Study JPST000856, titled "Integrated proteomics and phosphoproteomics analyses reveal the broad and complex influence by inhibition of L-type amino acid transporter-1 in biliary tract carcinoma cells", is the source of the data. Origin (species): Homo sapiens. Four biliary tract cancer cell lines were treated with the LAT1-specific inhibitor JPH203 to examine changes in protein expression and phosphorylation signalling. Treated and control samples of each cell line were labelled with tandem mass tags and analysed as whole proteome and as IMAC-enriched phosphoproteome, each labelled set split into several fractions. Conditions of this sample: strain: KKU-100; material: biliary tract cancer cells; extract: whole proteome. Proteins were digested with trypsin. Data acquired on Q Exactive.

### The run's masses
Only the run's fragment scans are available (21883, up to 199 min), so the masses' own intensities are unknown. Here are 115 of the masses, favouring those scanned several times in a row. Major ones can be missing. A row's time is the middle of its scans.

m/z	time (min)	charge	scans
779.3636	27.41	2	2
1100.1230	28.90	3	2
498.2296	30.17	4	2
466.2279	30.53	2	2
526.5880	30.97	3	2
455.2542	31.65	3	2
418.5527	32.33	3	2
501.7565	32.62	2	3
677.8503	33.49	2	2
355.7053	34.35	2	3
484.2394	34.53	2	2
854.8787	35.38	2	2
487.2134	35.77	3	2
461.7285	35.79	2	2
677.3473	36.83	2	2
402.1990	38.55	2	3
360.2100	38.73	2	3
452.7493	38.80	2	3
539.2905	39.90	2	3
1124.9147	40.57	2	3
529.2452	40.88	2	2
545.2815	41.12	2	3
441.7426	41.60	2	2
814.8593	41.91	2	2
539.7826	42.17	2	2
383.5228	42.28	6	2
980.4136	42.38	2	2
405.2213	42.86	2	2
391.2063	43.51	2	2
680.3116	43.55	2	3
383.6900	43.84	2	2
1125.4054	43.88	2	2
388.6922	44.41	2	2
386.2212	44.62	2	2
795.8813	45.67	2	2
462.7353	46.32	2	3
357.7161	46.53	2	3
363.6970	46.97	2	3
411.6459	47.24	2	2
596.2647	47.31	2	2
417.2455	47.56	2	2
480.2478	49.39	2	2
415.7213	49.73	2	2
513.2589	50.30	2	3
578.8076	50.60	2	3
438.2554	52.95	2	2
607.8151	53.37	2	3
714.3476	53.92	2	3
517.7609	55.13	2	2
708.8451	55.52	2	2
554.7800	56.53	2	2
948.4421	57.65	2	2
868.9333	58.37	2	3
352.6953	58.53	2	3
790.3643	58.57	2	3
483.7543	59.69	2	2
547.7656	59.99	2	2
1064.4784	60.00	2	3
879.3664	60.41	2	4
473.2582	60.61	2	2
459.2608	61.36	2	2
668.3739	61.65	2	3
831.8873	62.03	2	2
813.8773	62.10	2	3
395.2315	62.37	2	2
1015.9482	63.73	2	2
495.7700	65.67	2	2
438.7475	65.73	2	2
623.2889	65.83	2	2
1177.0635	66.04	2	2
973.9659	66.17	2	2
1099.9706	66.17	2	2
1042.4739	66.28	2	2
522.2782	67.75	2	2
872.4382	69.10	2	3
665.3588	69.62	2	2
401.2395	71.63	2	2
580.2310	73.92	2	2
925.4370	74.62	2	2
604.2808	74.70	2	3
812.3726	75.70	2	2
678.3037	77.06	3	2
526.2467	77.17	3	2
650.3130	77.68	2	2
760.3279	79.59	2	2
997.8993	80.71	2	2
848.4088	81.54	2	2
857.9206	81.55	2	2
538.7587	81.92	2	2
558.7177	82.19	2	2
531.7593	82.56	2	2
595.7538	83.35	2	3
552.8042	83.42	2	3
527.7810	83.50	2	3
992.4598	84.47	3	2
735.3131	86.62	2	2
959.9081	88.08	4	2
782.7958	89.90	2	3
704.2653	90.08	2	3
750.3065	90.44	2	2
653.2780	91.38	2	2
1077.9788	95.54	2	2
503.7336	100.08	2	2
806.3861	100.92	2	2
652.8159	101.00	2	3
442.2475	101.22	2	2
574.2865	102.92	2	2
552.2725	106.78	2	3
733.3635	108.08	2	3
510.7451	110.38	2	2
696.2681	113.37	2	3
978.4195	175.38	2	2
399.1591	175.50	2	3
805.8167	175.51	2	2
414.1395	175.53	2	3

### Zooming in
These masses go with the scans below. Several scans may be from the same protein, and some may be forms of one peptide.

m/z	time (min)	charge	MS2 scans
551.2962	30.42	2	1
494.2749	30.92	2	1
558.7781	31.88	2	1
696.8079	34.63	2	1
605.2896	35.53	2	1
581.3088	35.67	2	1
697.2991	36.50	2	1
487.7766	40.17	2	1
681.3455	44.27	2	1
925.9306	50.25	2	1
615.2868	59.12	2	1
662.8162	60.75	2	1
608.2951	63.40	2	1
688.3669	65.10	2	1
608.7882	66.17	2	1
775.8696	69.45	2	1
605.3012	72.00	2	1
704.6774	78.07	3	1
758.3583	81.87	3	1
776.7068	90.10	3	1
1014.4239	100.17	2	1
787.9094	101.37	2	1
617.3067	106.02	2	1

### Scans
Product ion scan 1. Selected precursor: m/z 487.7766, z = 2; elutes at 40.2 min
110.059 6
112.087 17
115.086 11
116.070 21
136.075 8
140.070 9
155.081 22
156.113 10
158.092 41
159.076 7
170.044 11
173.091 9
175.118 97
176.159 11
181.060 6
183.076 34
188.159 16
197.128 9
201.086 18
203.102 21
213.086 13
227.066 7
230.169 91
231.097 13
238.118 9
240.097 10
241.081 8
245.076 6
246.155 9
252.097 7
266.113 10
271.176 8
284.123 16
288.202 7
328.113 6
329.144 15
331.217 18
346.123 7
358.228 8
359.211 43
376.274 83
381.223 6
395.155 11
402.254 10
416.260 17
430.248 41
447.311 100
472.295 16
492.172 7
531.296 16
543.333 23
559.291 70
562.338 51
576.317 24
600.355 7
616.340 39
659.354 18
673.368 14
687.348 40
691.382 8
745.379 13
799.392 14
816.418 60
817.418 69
Ion assignments:
175.118	y1 +R
288.202	y2 +L
416.260	y4 +GA
616.340	y6 +AE
359.211	b1 +[+229.1629]-E
430.248	b2 +A
559.291	b3 +E
687.348	b5 +GA
158.092	y1-17
271.176	y2-17
331.217	a1
402.254	a2
531.296	a3
659.354	a5
329.144	int. AEGA
112.087	imm. R-17
230.169	tag ion
Peptide call: [+229.1629]-EAEGALR
How sure: tentative, 45%
Lower-ranked matches: [+229.1629]-EAELGAR (speculative, 5%)
The evidence is split between these peptides.

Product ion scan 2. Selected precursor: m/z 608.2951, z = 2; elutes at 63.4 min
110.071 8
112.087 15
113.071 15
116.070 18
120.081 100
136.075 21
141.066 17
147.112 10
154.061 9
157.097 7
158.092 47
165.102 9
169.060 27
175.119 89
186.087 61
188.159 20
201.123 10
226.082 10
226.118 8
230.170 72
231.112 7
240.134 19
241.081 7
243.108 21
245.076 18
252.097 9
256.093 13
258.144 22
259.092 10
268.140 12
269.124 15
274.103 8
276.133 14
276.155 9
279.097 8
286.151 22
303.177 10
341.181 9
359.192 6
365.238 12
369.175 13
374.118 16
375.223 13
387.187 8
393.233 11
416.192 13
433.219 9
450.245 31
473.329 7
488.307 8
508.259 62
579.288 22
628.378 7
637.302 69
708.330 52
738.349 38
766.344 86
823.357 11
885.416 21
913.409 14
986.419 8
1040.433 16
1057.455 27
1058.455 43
Ion assignments:
175.119	y1 +R
303.177	y2 +Q
450.245	y3 +F
579.288	y4 +E
708.330	y5 +E
823.357	y6 +D
393.233	b1 +[+229.1629]-Y
508.259	b2 +D
637.302	b3 +E
766.344	b4 +E
913.409	b5 +F
158.092	y1-17
286.151	y2-17
433.219	y3-17
365.238	a1
738.349	a4
885.416	a5
241.081	int. EE-18
245.076	int. DE
259.092	int. EE
276.133	int. FQ
374.118	int. DEE
112.087	imm. R-17
120.081	imm. F
136.075	imm. Y
230.170	tag ion
Peptide call: [+229.1629]-YDEEFQR
How sure: firm, 99%

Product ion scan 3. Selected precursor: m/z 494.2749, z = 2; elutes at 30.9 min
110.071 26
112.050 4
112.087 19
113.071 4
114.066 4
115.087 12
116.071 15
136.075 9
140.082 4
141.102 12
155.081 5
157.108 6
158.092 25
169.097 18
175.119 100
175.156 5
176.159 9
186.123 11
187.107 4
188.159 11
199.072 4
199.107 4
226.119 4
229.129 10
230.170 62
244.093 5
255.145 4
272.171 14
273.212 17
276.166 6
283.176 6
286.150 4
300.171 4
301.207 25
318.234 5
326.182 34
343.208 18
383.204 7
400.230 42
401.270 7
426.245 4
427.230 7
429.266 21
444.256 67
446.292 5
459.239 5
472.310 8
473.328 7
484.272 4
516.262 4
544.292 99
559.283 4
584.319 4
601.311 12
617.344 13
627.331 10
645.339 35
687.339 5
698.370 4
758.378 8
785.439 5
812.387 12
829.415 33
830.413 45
Ion assignments:
175.119	y1 +R
343.208	y3 +PA
444.256	y4 +T
559.283	y5 +D
687.339	y6 +Q
301.207	b1 +[+229.1629]-A
429.266	b2 +Q
544.292	b3 +D
645.339	b4 +T
157.108	y1-18
158.092	y1-17
229.129	y2-17
326.182	y3-17
426.245	y4-18
427.230	y4-17
627.331	b4-18
273.212	a1
401.270	a2
617.344	a4
141.102	int. PA-28
169.097	int. PA
199.107	int. TP
244.093	int. QD
112.087	imm. R-17
230.170	tag ion
Peptide call: [+229.1629]-AQDTPAR
How sure: firm, 99%

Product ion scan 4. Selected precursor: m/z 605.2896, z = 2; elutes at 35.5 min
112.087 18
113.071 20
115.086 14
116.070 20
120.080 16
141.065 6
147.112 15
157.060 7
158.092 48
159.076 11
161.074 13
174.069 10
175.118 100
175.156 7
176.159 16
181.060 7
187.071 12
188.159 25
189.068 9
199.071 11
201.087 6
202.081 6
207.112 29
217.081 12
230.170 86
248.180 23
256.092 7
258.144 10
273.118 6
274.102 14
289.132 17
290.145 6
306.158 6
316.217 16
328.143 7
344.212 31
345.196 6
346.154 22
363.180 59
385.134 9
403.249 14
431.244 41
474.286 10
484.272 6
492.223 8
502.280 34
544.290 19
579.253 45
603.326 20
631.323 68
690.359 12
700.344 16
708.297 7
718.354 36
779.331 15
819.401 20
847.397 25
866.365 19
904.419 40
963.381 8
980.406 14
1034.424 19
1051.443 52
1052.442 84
Ion assignments:
175.118	y1 +R
306.158	y2 +M
363.180	y3 +G
492.223	y4 +E
579.253	y5 +S
708.297	y6 +E
779.331	y7 +A
866.365	y8 +S
344.212	b1 +[+229.1629]-N
431.244	b2 +S
502.280	b3 +A
631.323	b4 +E
718.354	b5 +S
847.397	b6 +E
904.419	b7 +G
158.092	y1-17
289.132	y2-17
346.154	y3-17
484.272	b3-18
700.344	b5-18
316.217	a1
403.249	a2
474.286	a3
603.326	a4
690.359	a5
819.401	a6
141.065	int. SA-18
159.076	int. SA
161.074	int. GM-28
187.071	int. EG
189.068	int. GM
199.071	int. ES-18
201.087	int. AE
217.081	int. ES
256.092	int. SEG-18
274.102	int. SEG
112.087	imm. R-17
230.170	tag ion
Peptide call: [+229.1629]-NSAESEGMR
How sure: firm, 99%

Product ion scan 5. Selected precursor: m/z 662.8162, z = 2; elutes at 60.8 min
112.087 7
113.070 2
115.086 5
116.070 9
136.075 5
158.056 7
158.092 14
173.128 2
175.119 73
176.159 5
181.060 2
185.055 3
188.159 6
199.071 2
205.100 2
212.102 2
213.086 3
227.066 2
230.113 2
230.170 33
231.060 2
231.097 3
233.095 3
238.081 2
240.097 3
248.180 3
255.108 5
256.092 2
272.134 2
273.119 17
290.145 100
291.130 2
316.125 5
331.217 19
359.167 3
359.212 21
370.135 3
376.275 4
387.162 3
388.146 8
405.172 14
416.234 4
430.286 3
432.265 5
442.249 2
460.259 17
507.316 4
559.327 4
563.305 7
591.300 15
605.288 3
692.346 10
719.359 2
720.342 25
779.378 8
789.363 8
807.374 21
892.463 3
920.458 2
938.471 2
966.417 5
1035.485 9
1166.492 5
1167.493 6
Ion assignments:
175.119	y1 +R
290.145	y2 +D
405.172	y3 +N[+0.9840]
605.288	y5 +SL
966.417	y8 +TMQ[+0.9840]
359.212	b1 +[+229.1629]-E
460.259	b2 +T
591.300	b3 +M
720.342	b4 +Q[+0.9840]
807.374	b5 +S
920.458	b6 +L
1035.485	b7 +N[+0.9840]
158.092	y1-17
272.134	y2-18
273.119	y2-17
387.162	y3-18
388.146	y3-17
442.249	b2-18
789.363	b5-18
331.217	a1
432.265	a2
563.305	a3
692.346	a4
779.378	a5
892.463	a6
205.100	int. TM-28
231.060	int. N[+0.9840]D
233.095	int. TM
112.087	imm. R-17
230.170	tag ion
Peptide call: [+229.1629]-ETMQ[+0.9840]SLN[+0.9840]DR
How sure: firm, 99%

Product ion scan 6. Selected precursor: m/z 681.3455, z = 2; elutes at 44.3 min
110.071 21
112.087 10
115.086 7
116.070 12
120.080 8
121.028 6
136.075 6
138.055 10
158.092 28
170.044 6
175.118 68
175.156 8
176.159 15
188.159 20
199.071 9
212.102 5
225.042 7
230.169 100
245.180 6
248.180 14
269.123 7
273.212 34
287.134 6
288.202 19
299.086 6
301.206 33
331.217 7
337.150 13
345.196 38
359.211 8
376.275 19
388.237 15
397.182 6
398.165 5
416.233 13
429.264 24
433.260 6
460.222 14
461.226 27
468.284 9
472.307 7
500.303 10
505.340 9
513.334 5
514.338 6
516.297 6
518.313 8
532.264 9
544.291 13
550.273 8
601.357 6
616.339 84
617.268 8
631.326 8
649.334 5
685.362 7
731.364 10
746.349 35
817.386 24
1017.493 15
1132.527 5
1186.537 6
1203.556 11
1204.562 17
Ion assignments:
175.118	y1 +R
616.339	y5
731.364	y6 +N[+0.9840]
1017.493	y9 +AQS
345.196	b1 +[+229.1629]-N[+0.9840]
416.233	b2 +A
544.291	b3 +Q
631.326	b4 +S
746.349	b5 +N[+0.9840]
817.386	b6 +A
158.092	y1-17
287.134	y2-17
388.237	a2
516.297	a3
112.087	imm. R-17
230.169	tag ion
Peptide call: [+229.1629]-N[+0.9840]AQSN[+0.9840]ALQER
How sure: firm, 99%

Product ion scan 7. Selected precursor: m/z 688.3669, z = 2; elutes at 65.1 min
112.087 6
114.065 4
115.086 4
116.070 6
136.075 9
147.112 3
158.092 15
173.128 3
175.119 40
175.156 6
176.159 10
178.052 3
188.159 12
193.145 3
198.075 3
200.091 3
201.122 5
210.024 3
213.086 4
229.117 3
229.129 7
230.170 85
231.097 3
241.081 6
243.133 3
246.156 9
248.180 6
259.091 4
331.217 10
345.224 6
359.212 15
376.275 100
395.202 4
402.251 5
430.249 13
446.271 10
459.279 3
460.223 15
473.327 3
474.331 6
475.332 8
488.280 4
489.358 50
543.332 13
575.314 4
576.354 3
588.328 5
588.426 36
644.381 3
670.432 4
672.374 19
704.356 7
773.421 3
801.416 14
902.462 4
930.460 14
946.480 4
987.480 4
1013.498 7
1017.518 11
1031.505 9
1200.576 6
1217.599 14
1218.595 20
Ion assignments:
175.119	y1 +R
246.156	y2 +A
345.224	y3 +V
446.271	y4 +T
575.314	y5 +E
704.356	y6 +E
946.480	y8 +LE
1017.518	y9 +A
359.212	b1 +[+229.1629]-E
430.249	b2 +A
543.332	b3 +L
672.374	b4 +E
801.416	b5 +E
930.460	b6 +E
1031.505	b7 +T
158.092	y1-17
229.129	y2-17
1013.498	b7-18
331.217	a1
402.251	a2
644.381	a4
773.421	a5
902.462	a6
112.087	imm. R-17
230.170	tag ion
Peptide call: [+229.1629]-EALEEETVAR
How sure: firm, 99%

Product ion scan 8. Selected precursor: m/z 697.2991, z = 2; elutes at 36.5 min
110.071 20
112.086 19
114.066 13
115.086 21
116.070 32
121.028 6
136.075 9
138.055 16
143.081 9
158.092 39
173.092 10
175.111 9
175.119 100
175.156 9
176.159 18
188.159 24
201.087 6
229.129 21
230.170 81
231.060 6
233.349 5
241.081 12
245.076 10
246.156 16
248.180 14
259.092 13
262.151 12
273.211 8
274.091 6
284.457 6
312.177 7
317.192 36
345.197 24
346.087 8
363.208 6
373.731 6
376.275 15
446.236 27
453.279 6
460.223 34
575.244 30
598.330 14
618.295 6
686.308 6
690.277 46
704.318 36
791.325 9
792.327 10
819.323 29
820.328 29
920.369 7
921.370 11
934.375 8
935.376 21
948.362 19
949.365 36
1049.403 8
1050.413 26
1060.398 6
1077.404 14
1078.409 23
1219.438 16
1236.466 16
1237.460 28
Ion assignments:
175.119	y1 +R
246.156	y2 +A
317.192	y3 +A
446.236	y4 +E
704.318	y6 +EE
934.375	y8 +DD
1049.403	y9 +D
345.197	b1 +[+229.1629]-N[+0.9840]
460.223	b2 +D
575.244	b3 +D
690.277	b4 +D
819.323	b5 +E
948.362	b6 +E
1077.404	b7 +E
158.092	y1-17
229.129	y2-17
686.308	y6-18
791.325	a5
920.369	a6
115.086	int. AA-28
143.081	int. AA
173.092	int. EA-28
201.087	int. EA
231.060	int. DD
241.081	int. EE-18
245.076	int. DE
259.092	int. EE
346.087	int. DDD
112.086	imm. R-17
230.170	tag ion
820.328	b5 13C
Peptide call: [+229.1629]-N[+0.9840]DDDEEEAAR
How sure: firm, 99%

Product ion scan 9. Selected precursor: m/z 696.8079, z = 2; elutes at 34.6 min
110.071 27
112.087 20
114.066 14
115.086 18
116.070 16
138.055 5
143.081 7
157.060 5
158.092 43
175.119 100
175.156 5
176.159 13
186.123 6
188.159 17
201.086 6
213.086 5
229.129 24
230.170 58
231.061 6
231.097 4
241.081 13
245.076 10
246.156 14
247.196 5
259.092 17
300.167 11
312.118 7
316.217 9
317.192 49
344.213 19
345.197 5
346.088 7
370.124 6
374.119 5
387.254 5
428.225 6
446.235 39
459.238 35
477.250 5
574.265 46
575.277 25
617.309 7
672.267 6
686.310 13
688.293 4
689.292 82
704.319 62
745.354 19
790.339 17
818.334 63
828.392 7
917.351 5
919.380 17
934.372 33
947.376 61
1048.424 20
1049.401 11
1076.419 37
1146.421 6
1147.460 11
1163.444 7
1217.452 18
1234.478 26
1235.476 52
Relative to scan 8, the neutral mass is about 0.98 Da lighter. Shared peaks include scan 8's y1, y2, y3, y4, y6, y8 and y9. Shifted by that mass: scan 8's b1 to 344.213, b2 to 459.238, b3 to 574.265, b4 to 689.292, b5 to 818.334.
Ion assignments:
175.119	y1 +R
246.156	y2 +A
317.192	y3 +A
446.235	y4 +E
575.277	y5 +E
704.319	y6 +E
934.372	y8 +DD
1049.401	y9 +D
344.213	b1 +[+229.1629]-N
459.238	b2 +D
574.265	b3 +D
689.292	b4 +D
818.334	b5 +E
947.376	b6 +E
1076.419	b7 +E
1147.460	b8 +A
158.092	y1-17
229.129	y2-17
300.167	y3-17
428.225	y4-18
686.310	y6-18
917.351	y8-17
672.267	b4-17
316.217	a1
790.339	a5
919.380	a6
1048.424	a7
688.293	precursor-17^2
115.086	int. AA-28
143.081	int. AA
201.086	int. EA
231.061	int. DD
231.097	int. EE-28
241.081	int. EE-18
245.076	int. DE
259.092	int. EE
346.088	int. DDD
374.119	int. DEE
112.087	imm. R-17
230.170	tag ion
Peptide call: [+229.1629]-NDDDEEEAAR
How sure: firm, 99%

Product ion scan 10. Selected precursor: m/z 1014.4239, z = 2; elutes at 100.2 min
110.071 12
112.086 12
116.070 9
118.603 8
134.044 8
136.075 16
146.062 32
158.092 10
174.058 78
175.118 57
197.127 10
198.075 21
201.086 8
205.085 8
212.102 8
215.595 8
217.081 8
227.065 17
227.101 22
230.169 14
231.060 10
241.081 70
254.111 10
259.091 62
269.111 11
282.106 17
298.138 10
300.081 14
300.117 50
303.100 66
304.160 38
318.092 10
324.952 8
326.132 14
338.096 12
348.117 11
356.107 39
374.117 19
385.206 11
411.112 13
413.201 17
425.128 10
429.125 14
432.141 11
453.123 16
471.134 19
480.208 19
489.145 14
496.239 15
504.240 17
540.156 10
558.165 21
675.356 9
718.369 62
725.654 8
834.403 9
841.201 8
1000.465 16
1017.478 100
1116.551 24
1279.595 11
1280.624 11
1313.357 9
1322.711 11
Ion assignments:
175.118	y1 +R
304.160	y2 +E
504.240	y4 +AE
718.369	y6 +LT
1017.478	y9 +PSD
1116.551	y10 +V
174.058	b1 +[+42.0106]-M
303.100	b2 +E
432.141	b3 +E
158.092	y1-17
146.062	a1
197.127	int. VP
201.086	int. AE
231.060	int. DD
241.081	int. EE-18
259.091	int. EE
282.106	int. PSD-18
300.081	int. DDS-18
300.117	int. PSD
318.092	int. DDS
356.107	int. EED-18
374.117	int. EED
413.201	int. PSDL
489.145	int. EEDD
112.086	imm. R-17
136.075	imm. Y
Peptide call: [+42.0106]-MEEDDSYVPSDLTAEER
How sure: firm, 99%

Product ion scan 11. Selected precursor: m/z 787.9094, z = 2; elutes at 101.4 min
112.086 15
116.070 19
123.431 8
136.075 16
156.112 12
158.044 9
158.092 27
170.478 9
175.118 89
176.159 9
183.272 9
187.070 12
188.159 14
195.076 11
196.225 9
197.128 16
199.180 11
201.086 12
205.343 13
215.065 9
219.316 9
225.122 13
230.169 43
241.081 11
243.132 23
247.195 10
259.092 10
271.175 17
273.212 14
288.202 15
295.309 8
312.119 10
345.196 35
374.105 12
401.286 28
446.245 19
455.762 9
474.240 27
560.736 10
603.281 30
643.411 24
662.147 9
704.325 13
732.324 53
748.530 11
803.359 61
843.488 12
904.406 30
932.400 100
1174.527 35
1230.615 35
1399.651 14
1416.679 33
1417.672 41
Ion assignments:
175.118	y1 +R
288.202	y2 +L
401.286	y3 +L
643.411	y5 +LE
843.488	y7 +AE
1230.615	y10 +EEE
345.196	b1 +[+229.1629]-D
474.240	b2 +E
603.281	b3 +E
732.324	b4 +E
803.359	b5 +A
932.400	b6 +E
1174.527	b8 +LE
158.092	y1-17
271.175	y2-17
446.245	a2
704.325	a4
904.406	a6
201.086	int. EA
225.122	int. EL-18
241.081	int. EE-18
243.132	int. EL
259.092	int. EE
112.086	imm. R-17
230.169	tag ion
Peptide call: [+229.1629]-DEEEAELELLR
How sure: firm, 99%

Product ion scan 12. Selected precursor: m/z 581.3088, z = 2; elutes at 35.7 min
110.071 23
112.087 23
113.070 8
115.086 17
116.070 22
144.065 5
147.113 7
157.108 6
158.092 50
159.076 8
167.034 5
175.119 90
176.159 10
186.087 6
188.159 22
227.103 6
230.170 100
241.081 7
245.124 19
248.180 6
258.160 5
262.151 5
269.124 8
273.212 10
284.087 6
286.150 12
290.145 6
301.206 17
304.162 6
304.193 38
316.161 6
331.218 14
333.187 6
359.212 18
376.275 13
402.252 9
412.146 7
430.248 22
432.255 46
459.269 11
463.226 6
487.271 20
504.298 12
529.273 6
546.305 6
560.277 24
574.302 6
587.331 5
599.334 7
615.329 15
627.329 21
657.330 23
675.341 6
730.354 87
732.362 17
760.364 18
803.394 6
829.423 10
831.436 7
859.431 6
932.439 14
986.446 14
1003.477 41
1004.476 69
Ion assignments:
175.119	y1 +R
262.151	y2 +S
333.187	y3 +A
432.255	y4 +V
675.341	y6 +QD
732.362	y7 +G
301.206	b1 +[+229.1629]-A
430.248	b2 +E
487.271	b3 +G
615.329	b4 +Q
730.354	b5 +D
829.423	b6 +V
157.108	y1-18
158.092	y1-17
245.124	y2-17
316.161	y3-17
529.273	y5-18
657.330	y6-18
273.212	a1
402.252	a2
587.331	a4
159.076	int. AS
186.087	int. GQ
112.087	imm. R-17
230.170	tag ion
Peptide call: [+229.1629]-AEGQDVASR
How sure: firm, 99%

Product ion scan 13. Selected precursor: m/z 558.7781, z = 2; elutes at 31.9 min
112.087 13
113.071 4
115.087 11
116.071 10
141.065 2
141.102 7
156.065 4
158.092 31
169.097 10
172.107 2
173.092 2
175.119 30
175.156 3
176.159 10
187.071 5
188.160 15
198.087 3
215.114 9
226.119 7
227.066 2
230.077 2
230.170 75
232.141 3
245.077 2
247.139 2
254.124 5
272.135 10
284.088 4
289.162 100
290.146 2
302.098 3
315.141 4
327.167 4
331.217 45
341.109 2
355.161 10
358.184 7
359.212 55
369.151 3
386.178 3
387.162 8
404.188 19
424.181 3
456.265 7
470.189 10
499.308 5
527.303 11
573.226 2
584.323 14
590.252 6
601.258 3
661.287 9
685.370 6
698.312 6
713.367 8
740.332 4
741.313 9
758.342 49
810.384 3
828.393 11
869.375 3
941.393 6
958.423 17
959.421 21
Ion assignments:
175.119	y1 +R
232.141	y2 +G
289.162	y3 +G
404.188	y4 +N[+0.9840]
590.252	y6 +GE
661.287	y7 +A
758.342	y8 +P
359.212	b1 +[+229.1629]-E
456.265	b2 +P
527.303	b3 +A
584.323	b4 +G
713.367	b5 +E
828.393	b6 +N[+0.9840]
158.092	y1-17
215.114	y2-17
272.135	y3-17
386.178	y4-18
387.162	y4-17
573.226	y6-17
740.332	y8-18
741.313	y8-17
810.384	b6-18
331.217	a1
499.308	a3
685.370	a5
141.102	int. PA-28
169.097	int. PA
187.071	int. GE
226.119	int. PAG
227.066	int. EN[+0.9840]-18
230.077	int. N[+0.9840]GG
245.077	int. EN[+0.9840]
284.088	int. GEN[+0.9840]-18
302.098	int. GEN[+0.9840]
355.161	int. PAGE
470.189	int. PAGEN[+0.9840]
112.087	imm. R-17
230.170	tag ion
Peptide call: [+229.1629]-EPAGEN[+0.9840]GGR
How sure: firm, 99%

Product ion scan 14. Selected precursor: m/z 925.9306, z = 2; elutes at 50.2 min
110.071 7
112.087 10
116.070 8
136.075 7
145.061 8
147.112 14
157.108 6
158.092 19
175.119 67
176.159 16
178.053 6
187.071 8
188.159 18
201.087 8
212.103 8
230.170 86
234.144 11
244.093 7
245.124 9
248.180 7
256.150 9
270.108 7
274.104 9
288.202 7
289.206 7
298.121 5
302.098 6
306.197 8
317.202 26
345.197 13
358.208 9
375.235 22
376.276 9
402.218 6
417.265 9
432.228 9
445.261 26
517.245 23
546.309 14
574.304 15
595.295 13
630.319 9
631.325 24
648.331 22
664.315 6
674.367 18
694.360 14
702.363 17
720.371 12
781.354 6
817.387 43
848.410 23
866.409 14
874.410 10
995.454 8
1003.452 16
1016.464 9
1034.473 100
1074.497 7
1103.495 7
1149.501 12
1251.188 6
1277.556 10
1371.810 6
Ion assignments:
175.119	y1 +R
375.235	y3 +LS
648.331	y6 +SGE
848.410	y8 +AE
1034.473	y10 +GE
1149.501	y11 +N[+0.9840]
1277.556	y13 +GA
317.202	b1 +[+229.1629]-S
445.261	b2 +Q
574.304	b3 +E
631.325	b4 +G
702.363	b5 +A
817.387	b6 +N[+0.9840]
874.410	b7 +G
1003.452	b8 +E
1074.497	b9 +A
157.108	y1-18
158.092	y1-17
245.124	y2-17
358.208	y3-17
630.319	y6-18
1016.464	y10-18
289.206	a1
417.265	a2
546.309	a3
674.367	a5
145.061	int. SG
187.071	int. EG
201.087	int. EA
244.093	int. GAN[+0.9840]
274.104	int. ESG
302.098	int. N[+0.9840]GE
112.087	imm. R-17
230.170	tag ion
Peptide call: [+229.1629]-SQEGAN[+0.9840]GEAESGELSR
How sure: firm, 99%

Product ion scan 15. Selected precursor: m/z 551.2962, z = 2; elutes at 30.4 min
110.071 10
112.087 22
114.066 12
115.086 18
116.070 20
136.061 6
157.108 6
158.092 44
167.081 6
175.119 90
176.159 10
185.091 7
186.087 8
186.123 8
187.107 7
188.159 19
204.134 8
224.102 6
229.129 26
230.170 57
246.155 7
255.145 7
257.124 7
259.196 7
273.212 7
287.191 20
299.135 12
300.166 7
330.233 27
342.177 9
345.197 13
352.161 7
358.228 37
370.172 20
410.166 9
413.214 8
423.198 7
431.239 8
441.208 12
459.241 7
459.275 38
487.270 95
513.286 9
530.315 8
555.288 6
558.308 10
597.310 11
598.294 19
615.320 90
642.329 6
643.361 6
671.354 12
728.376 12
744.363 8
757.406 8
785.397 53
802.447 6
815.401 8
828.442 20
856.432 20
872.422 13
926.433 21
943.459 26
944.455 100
Ion assignments:
175.119	y1 +R
246.155	y2 +A
431.239	y5 +GGA
615.320	y7 +PS
744.363	y8 +E
815.401	y9 +A
287.191	b1 +[+229.1629]-G
358.228	b2 +A
487.270	b3 +E
671.354	b5 +PS
728.376	b6 +G
785.397	b7 +G
856.432	b8 +A
157.108	y1-18
158.092	y1-17
229.129	y2-17
300.166	y3-17
597.310	y7-18
598.294	y7-17
259.196	a1
330.233	a2
459.275	a3
643.361	a5
757.406	a7
828.442	a8
167.081	int. PS-18
185.091	int. PS
186.087	int. GGA
257.124	int. GGAA
299.135	int. PSGG
370.172	int. PSGGA
441.208	int. PSGGAA
112.087	imm. R-17
230.170	tag ion
Peptide call: [+229.1629]-GAEPSGGAAR
How sure: firm, 99%

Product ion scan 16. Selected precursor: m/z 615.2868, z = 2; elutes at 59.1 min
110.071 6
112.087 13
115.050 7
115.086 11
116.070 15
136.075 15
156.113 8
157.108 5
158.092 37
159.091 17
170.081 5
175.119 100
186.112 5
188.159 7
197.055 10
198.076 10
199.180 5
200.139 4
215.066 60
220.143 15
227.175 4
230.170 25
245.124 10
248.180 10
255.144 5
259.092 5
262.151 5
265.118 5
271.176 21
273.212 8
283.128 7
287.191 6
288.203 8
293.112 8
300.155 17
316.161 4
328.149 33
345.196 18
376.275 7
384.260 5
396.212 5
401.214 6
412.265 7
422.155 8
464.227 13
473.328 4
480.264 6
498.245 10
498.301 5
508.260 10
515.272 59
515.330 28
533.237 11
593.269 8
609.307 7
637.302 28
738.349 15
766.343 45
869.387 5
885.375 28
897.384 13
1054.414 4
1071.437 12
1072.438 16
Ion assignments:
175.119	y1 +R
262.151	y2 +S
464.227	y4 +MA
593.269	y5 +E
885.375	y7 +YE
345.196	b1 +[+229.1629]-D
508.260	b2 +Y
637.302	b3 +E
766.343	b4 +E
897.384	b5 +M
157.108	y1-18
158.092	y1-17
245.124	y2-17
316.161	y3-17
480.264	a2
609.307	a3
738.349	a4
869.387	a5
422.155	int. YEE
112.087	imm. R-17
136.075	imm. Y
230.170	tag ion
Peptide call: [+229.1629]-DYEEMASR
How sure: firm, 99%

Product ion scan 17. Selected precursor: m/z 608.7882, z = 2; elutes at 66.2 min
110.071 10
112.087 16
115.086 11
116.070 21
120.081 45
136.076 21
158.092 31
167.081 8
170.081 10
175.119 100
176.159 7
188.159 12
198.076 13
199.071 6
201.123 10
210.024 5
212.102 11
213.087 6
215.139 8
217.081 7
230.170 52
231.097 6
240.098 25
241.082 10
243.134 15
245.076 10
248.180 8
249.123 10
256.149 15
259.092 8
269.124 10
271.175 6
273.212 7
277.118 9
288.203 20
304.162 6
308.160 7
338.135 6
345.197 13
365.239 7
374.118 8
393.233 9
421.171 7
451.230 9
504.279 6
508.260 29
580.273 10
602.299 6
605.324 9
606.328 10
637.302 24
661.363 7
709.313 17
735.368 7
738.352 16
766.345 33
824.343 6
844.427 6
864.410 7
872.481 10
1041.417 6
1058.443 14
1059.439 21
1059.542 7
Relative to scan 2, this peptide measures about 0.99 Da heavier. Shared peaks include that scan's b1, b2, b3, b4 and y1. Moved by the same mass: that scan's y2 to 304.162, y3 to 451.230, y4 to 580.273, y5 to 709.313, y6 to 824.343.
Ion assignments:
175.119	y1 +R
304.162	y2 +Q[+0.9840]
451.230	y3 +F
580.273	y4 +E
709.313	y5 +E
824.343	y6 +D
393.233	b1 +[+229.1629]-Y
508.260	b2 +D
637.302	b3 +E
766.345	b4 +E
158.092	y1-17
365.239	a1
738.352	a4
374.118	int. DEE
112.087	imm. R-17
120.081	imm. F
136.076	imm. Y
230.170	tag ion
Peptide call: [+229.1629]-YDEEFQ[+0.9840]R
How sure: firm, 99%

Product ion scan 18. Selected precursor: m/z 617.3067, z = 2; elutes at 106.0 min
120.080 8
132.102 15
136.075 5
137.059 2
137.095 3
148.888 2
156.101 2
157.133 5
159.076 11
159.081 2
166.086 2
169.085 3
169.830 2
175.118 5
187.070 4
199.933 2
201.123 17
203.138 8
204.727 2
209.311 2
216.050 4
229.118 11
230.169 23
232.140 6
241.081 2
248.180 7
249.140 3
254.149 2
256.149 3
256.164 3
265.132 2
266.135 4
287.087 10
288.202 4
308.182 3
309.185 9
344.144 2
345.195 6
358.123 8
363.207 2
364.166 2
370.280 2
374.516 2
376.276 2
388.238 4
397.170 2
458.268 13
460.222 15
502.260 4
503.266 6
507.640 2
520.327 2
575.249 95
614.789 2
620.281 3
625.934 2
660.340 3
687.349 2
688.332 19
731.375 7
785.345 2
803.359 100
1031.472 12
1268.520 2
Ion assignments:
132.102	y1 +I
203.138	y2 +A
345.195	b1 +[+229.1629]-D
460.222	b2 +D
575.249	b3 +D
688.332	b4 +I
803.359	b5 +D
1031.472	b7 +ID
785.345	b5-18
660.340	a4
159.076	int. DA-28
187.070	int. DA
201.123	int. DI-28
229.118	int. DI
344.144	int. DDI
230.169	tag ion
Peptide call: [+229.1629]-DDDIDIDAI
How sure: firm, 99%

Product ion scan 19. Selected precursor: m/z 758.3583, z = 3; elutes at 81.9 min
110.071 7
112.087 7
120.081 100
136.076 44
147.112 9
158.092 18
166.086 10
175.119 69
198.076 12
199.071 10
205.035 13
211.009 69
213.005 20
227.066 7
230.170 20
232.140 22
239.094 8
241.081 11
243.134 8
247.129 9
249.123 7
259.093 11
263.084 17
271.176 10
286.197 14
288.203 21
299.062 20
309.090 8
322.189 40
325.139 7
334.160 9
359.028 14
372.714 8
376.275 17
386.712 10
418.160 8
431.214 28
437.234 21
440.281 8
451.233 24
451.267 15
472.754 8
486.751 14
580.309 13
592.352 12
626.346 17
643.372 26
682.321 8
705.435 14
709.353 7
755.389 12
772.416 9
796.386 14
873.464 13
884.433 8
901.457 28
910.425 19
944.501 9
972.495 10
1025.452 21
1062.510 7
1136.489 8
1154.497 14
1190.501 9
Ion assignments:
175.119	y1 +R
288.203	y2 +I
451.267	y3 +Y
580.309	y4 +E
709.353	y5 +E
796.386	y6 +S
910.425	y7 +N
1025.452	y8 +D
1154.497	y9 +E
643.372	b4
322.189	b4^2
772.416	b5 +E
386.712	b5^2
901.457	b6 +E
451.233	b6^2
972.495	b7 +A
486.751	b7^2
682.321	b10^2 +FED
158.092	y1-17
271.176	y2-17
1136.489	y9-18
440.281	b2-17
626.346	b4-17
755.389	b5-17
884.433	b6-17
873.464	a6
944.501	a7
241.081	int. EE-18
259.093	int. EE
112.087	imm. R-17
120.081	imm. F
136.076	imm. Y
230.170	tag ion
Peptide call: [+229.1629]-RAADEEAFEDNSEEYIR
How sure: firm, 99%

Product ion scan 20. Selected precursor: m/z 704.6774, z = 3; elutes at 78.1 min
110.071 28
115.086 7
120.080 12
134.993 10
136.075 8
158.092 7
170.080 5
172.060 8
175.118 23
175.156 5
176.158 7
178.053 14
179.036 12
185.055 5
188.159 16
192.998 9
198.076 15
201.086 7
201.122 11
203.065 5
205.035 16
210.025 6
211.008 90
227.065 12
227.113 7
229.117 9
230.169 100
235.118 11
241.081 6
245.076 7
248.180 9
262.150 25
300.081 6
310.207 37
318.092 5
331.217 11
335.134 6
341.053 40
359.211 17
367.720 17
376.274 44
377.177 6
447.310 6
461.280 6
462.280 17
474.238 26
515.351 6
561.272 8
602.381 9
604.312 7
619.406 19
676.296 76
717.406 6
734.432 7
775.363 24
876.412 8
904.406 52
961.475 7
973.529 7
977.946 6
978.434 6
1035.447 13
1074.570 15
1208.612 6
Ion assignments:
376.274	y1 +K[+229.1629]
619.406	y3 +SR
310.207	y3^2
734.432	y4 +D
367.720	y4^2
1208.612	y8
359.211	b1 +[+229.1629]-E
474.238	b2 +D
561.272	b3 +S
676.296	b4 +D
775.363	b5 +V
904.406	b6 +E
1035.447	b7 +M
515.351	y2-17
602.381	y3-17
717.406	y4-17
961.475	y6-17
331.217	a1
876.412	a6
300.081	int. DSD-18
318.092	int. DSD
230.169	tag ion
Peptide call: [+229.1629]-EDSDVEMVEDDSRK[+229.1629]
How sure: firm, 99%

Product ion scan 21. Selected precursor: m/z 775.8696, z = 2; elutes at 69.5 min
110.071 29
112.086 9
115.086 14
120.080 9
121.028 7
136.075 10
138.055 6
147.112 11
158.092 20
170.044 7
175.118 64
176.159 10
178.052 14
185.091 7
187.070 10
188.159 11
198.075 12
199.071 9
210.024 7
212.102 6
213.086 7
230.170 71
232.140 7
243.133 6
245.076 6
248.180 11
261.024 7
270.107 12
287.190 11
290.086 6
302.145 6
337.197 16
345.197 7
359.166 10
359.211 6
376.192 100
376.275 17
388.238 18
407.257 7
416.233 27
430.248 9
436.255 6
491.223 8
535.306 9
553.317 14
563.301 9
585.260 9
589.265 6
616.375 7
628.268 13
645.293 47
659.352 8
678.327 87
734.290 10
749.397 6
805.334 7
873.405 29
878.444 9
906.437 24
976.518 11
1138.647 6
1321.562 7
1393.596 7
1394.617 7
Ion assignments:
175.118	y1 +R
376.192	y4 +GGS
491.223	y5 +D
645.293	y7 +PG
873.405	y9 +VE
287.190	b1 +[+229.1629]-G
416.233	b2 +E
563.301	b3 +F
678.327	b4 +D
906.437	b6 +VE
158.092	y1-17
302.145	y3-17
359.166	y4-17
628.268	y7-17
388.238	a2
535.306	a3
878.444	a6
270.107	int. PGD
112.086	imm. R-17
120.080	imm. F
230.170	tag ion
Peptide call: [+229.1629]-GEFDVEPGDGGSR
How sure: firm, 99%

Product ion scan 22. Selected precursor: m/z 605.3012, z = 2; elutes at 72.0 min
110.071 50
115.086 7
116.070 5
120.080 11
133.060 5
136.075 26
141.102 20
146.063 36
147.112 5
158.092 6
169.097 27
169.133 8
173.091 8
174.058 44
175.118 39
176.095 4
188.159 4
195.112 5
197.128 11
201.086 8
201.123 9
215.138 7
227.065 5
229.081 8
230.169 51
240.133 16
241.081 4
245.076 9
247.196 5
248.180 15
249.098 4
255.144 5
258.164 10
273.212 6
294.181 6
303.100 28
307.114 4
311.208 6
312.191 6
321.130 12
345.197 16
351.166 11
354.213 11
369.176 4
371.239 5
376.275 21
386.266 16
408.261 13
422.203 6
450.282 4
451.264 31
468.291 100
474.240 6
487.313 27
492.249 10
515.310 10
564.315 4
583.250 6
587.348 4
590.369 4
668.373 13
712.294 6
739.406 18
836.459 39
Ion assignments:
175.118	y1 +R
371.239	y3 +PV
468.291	y4 +P
668.373	y6 +AE
739.406	y7 +A
836.459	y8 +P
174.058	b1 +[+42.0106]-M
303.100	b2 +E
158.092	y1-17
354.213	y3-17
450.282	y4-18
451.264	y4-17
146.063	a1
240.133	int. APA
294.181	int. PPV
369.176	int. EAPA
Peptide call: [+42.0106]-MEAPAAEPPVR
How sure: firm, 99%

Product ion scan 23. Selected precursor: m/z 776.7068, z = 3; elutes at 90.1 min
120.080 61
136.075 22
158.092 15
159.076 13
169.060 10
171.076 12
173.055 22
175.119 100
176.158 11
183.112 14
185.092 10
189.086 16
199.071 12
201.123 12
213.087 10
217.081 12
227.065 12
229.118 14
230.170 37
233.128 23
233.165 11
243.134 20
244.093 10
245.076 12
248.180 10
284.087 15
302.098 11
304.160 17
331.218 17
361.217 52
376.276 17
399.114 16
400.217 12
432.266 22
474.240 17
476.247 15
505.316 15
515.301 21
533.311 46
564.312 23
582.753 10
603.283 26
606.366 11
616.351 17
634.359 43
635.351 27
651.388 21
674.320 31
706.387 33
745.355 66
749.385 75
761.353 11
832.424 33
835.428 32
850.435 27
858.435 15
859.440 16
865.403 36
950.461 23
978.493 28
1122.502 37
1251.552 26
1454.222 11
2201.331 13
Ion assignments:
175.119	y1 +R
304.160	y2 +E
564.312	y4 +FL
635.351	y5 +A
706.387	y6 +A
835.428	y7 +E
950.461	y8 +D
1122.502	y10 +GD
1251.552	y11 +E
331.218	b1 +[+229.1629]-T
432.266	b2 +T
533.311	b3 +T
634.359	b4 +T
749.385	b5 +N[+0.9840]
850.435	b6 +T
978.493	b7 +Q
158.092	y1-17
400.217	y3-17
515.301	b3-18
616.351	b4-18
832.424	b6-18
505.316	a3
606.366	a4
173.055	int. GD
189.086	int. TN[+0.9840]-28
199.071	int. TN[+0.9840]-18
201.123	int. VE-28
217.081	int. TN[+0.9840]
227.065	int. DE-18
229.118	int. VE
243.134	int. LE
245.076	int. DE
284.087	int. EGD-18
302.098	int. EGD
120.080	imm. F
230.170	tag ion
Peptide call: [+229.1629]-TTTTN[+0.9840]TQVEGDDEAAFLER
How sure: firm, 99%

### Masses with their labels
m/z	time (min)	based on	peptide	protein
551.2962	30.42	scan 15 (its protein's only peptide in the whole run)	[+229.1629]-GAEPSGGAAR	UBE2C (rests on one peptide)
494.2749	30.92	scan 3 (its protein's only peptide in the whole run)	[+229.1629]-AQDTPAR	TRRAP (or a close relative) (rests on one peptide)
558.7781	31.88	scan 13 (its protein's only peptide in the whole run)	[+229.1629]-EPAGEN[+0.9840]GGR	POR (rests on one peptide)
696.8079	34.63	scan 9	[+229.1629]-NDDDEEEAAR	CALD1
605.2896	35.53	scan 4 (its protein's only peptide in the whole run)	[+229.1629]-NSAESEGMR	XPNPEP1 (rests on one peptide)
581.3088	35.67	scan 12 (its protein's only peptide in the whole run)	[+229.1629]-AEGQDVASR	FBXW8 (rests on one peptide)
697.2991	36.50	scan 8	[+229.1629]-N[+0.9840]DDDEEEAAR	CALD1
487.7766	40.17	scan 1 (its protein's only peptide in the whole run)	[+229.1629]-EAEGALR (only a guess)	PLEKHD1, if the peptide is right (rests on one peptide)
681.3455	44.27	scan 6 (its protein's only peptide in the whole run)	[+229.1629]-N[+0.9840]AQSN[+0.9840]ALQER	IGF2R (rests on one peptide)
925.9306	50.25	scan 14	[+229.1629]-SQEGAN[+0.9840]GEAESGELSR	RABEP2
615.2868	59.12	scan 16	[+229.1629]-DYEEMASR	PML
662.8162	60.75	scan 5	[+229.1629]-ETMQ[+0.9840]SLN[+0.9840]DR	KRT18 (or a close relative)
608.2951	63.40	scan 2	[+229.1629]-YDEEFQR	CSE1L
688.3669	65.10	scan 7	[+229.1629]-EALEEETVAR	RABEP2
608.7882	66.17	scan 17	[+229.1629]-YDEEFQ[+0.9840]R	CSE1L
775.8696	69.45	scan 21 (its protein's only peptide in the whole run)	[+229.1629]-GEFDVEPGDGGSR	ADCY3 (rests on one peptide)
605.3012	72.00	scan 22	[+42.0106]-MEAPAAEPPVR	MTCL2
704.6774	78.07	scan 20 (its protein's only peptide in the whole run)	[+229.1629]-EDSDVEMVEDDSRK[+229.1629]	MLH1 (rests on one peptide)
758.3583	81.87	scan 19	[+229.1629]-RAADEEAFEDNSEEYIR	CSE1L
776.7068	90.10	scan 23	[+229.1629]-TTTTN[+0.9840]TQVEGDDEAAFLER	CALD1
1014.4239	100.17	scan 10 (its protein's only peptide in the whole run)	[+42.0106]-MEEDDSYVPSDLTAEER	CYTH1 (rests on one peptide)
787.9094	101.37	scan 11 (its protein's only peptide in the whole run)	[+229.1629]-DEEEAELELLR	POLD4 (rests on one peptide)
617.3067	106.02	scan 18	[+229.1629]-DDDIDIDAI	EIF5

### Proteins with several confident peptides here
- Scans 2, 17 and 19: 2 peptides of Exportin-2 (CSE1L, P55060). These scans cover residues 282-288 and 355-371 of its 971 residues.
- Scans 7 and 14: 2 peptides of Rab GTPase-binding effector protein 2 (RABEP2, Q9H5N1). These scans cover residues 27-42 and 451-460 of its 569 residues.
- Scans 8, 9 and 23: 2 peptides of Caldesmon (CALD1, Q05682). These scans cover residues 30-39 and 81-99 of its 793 residues.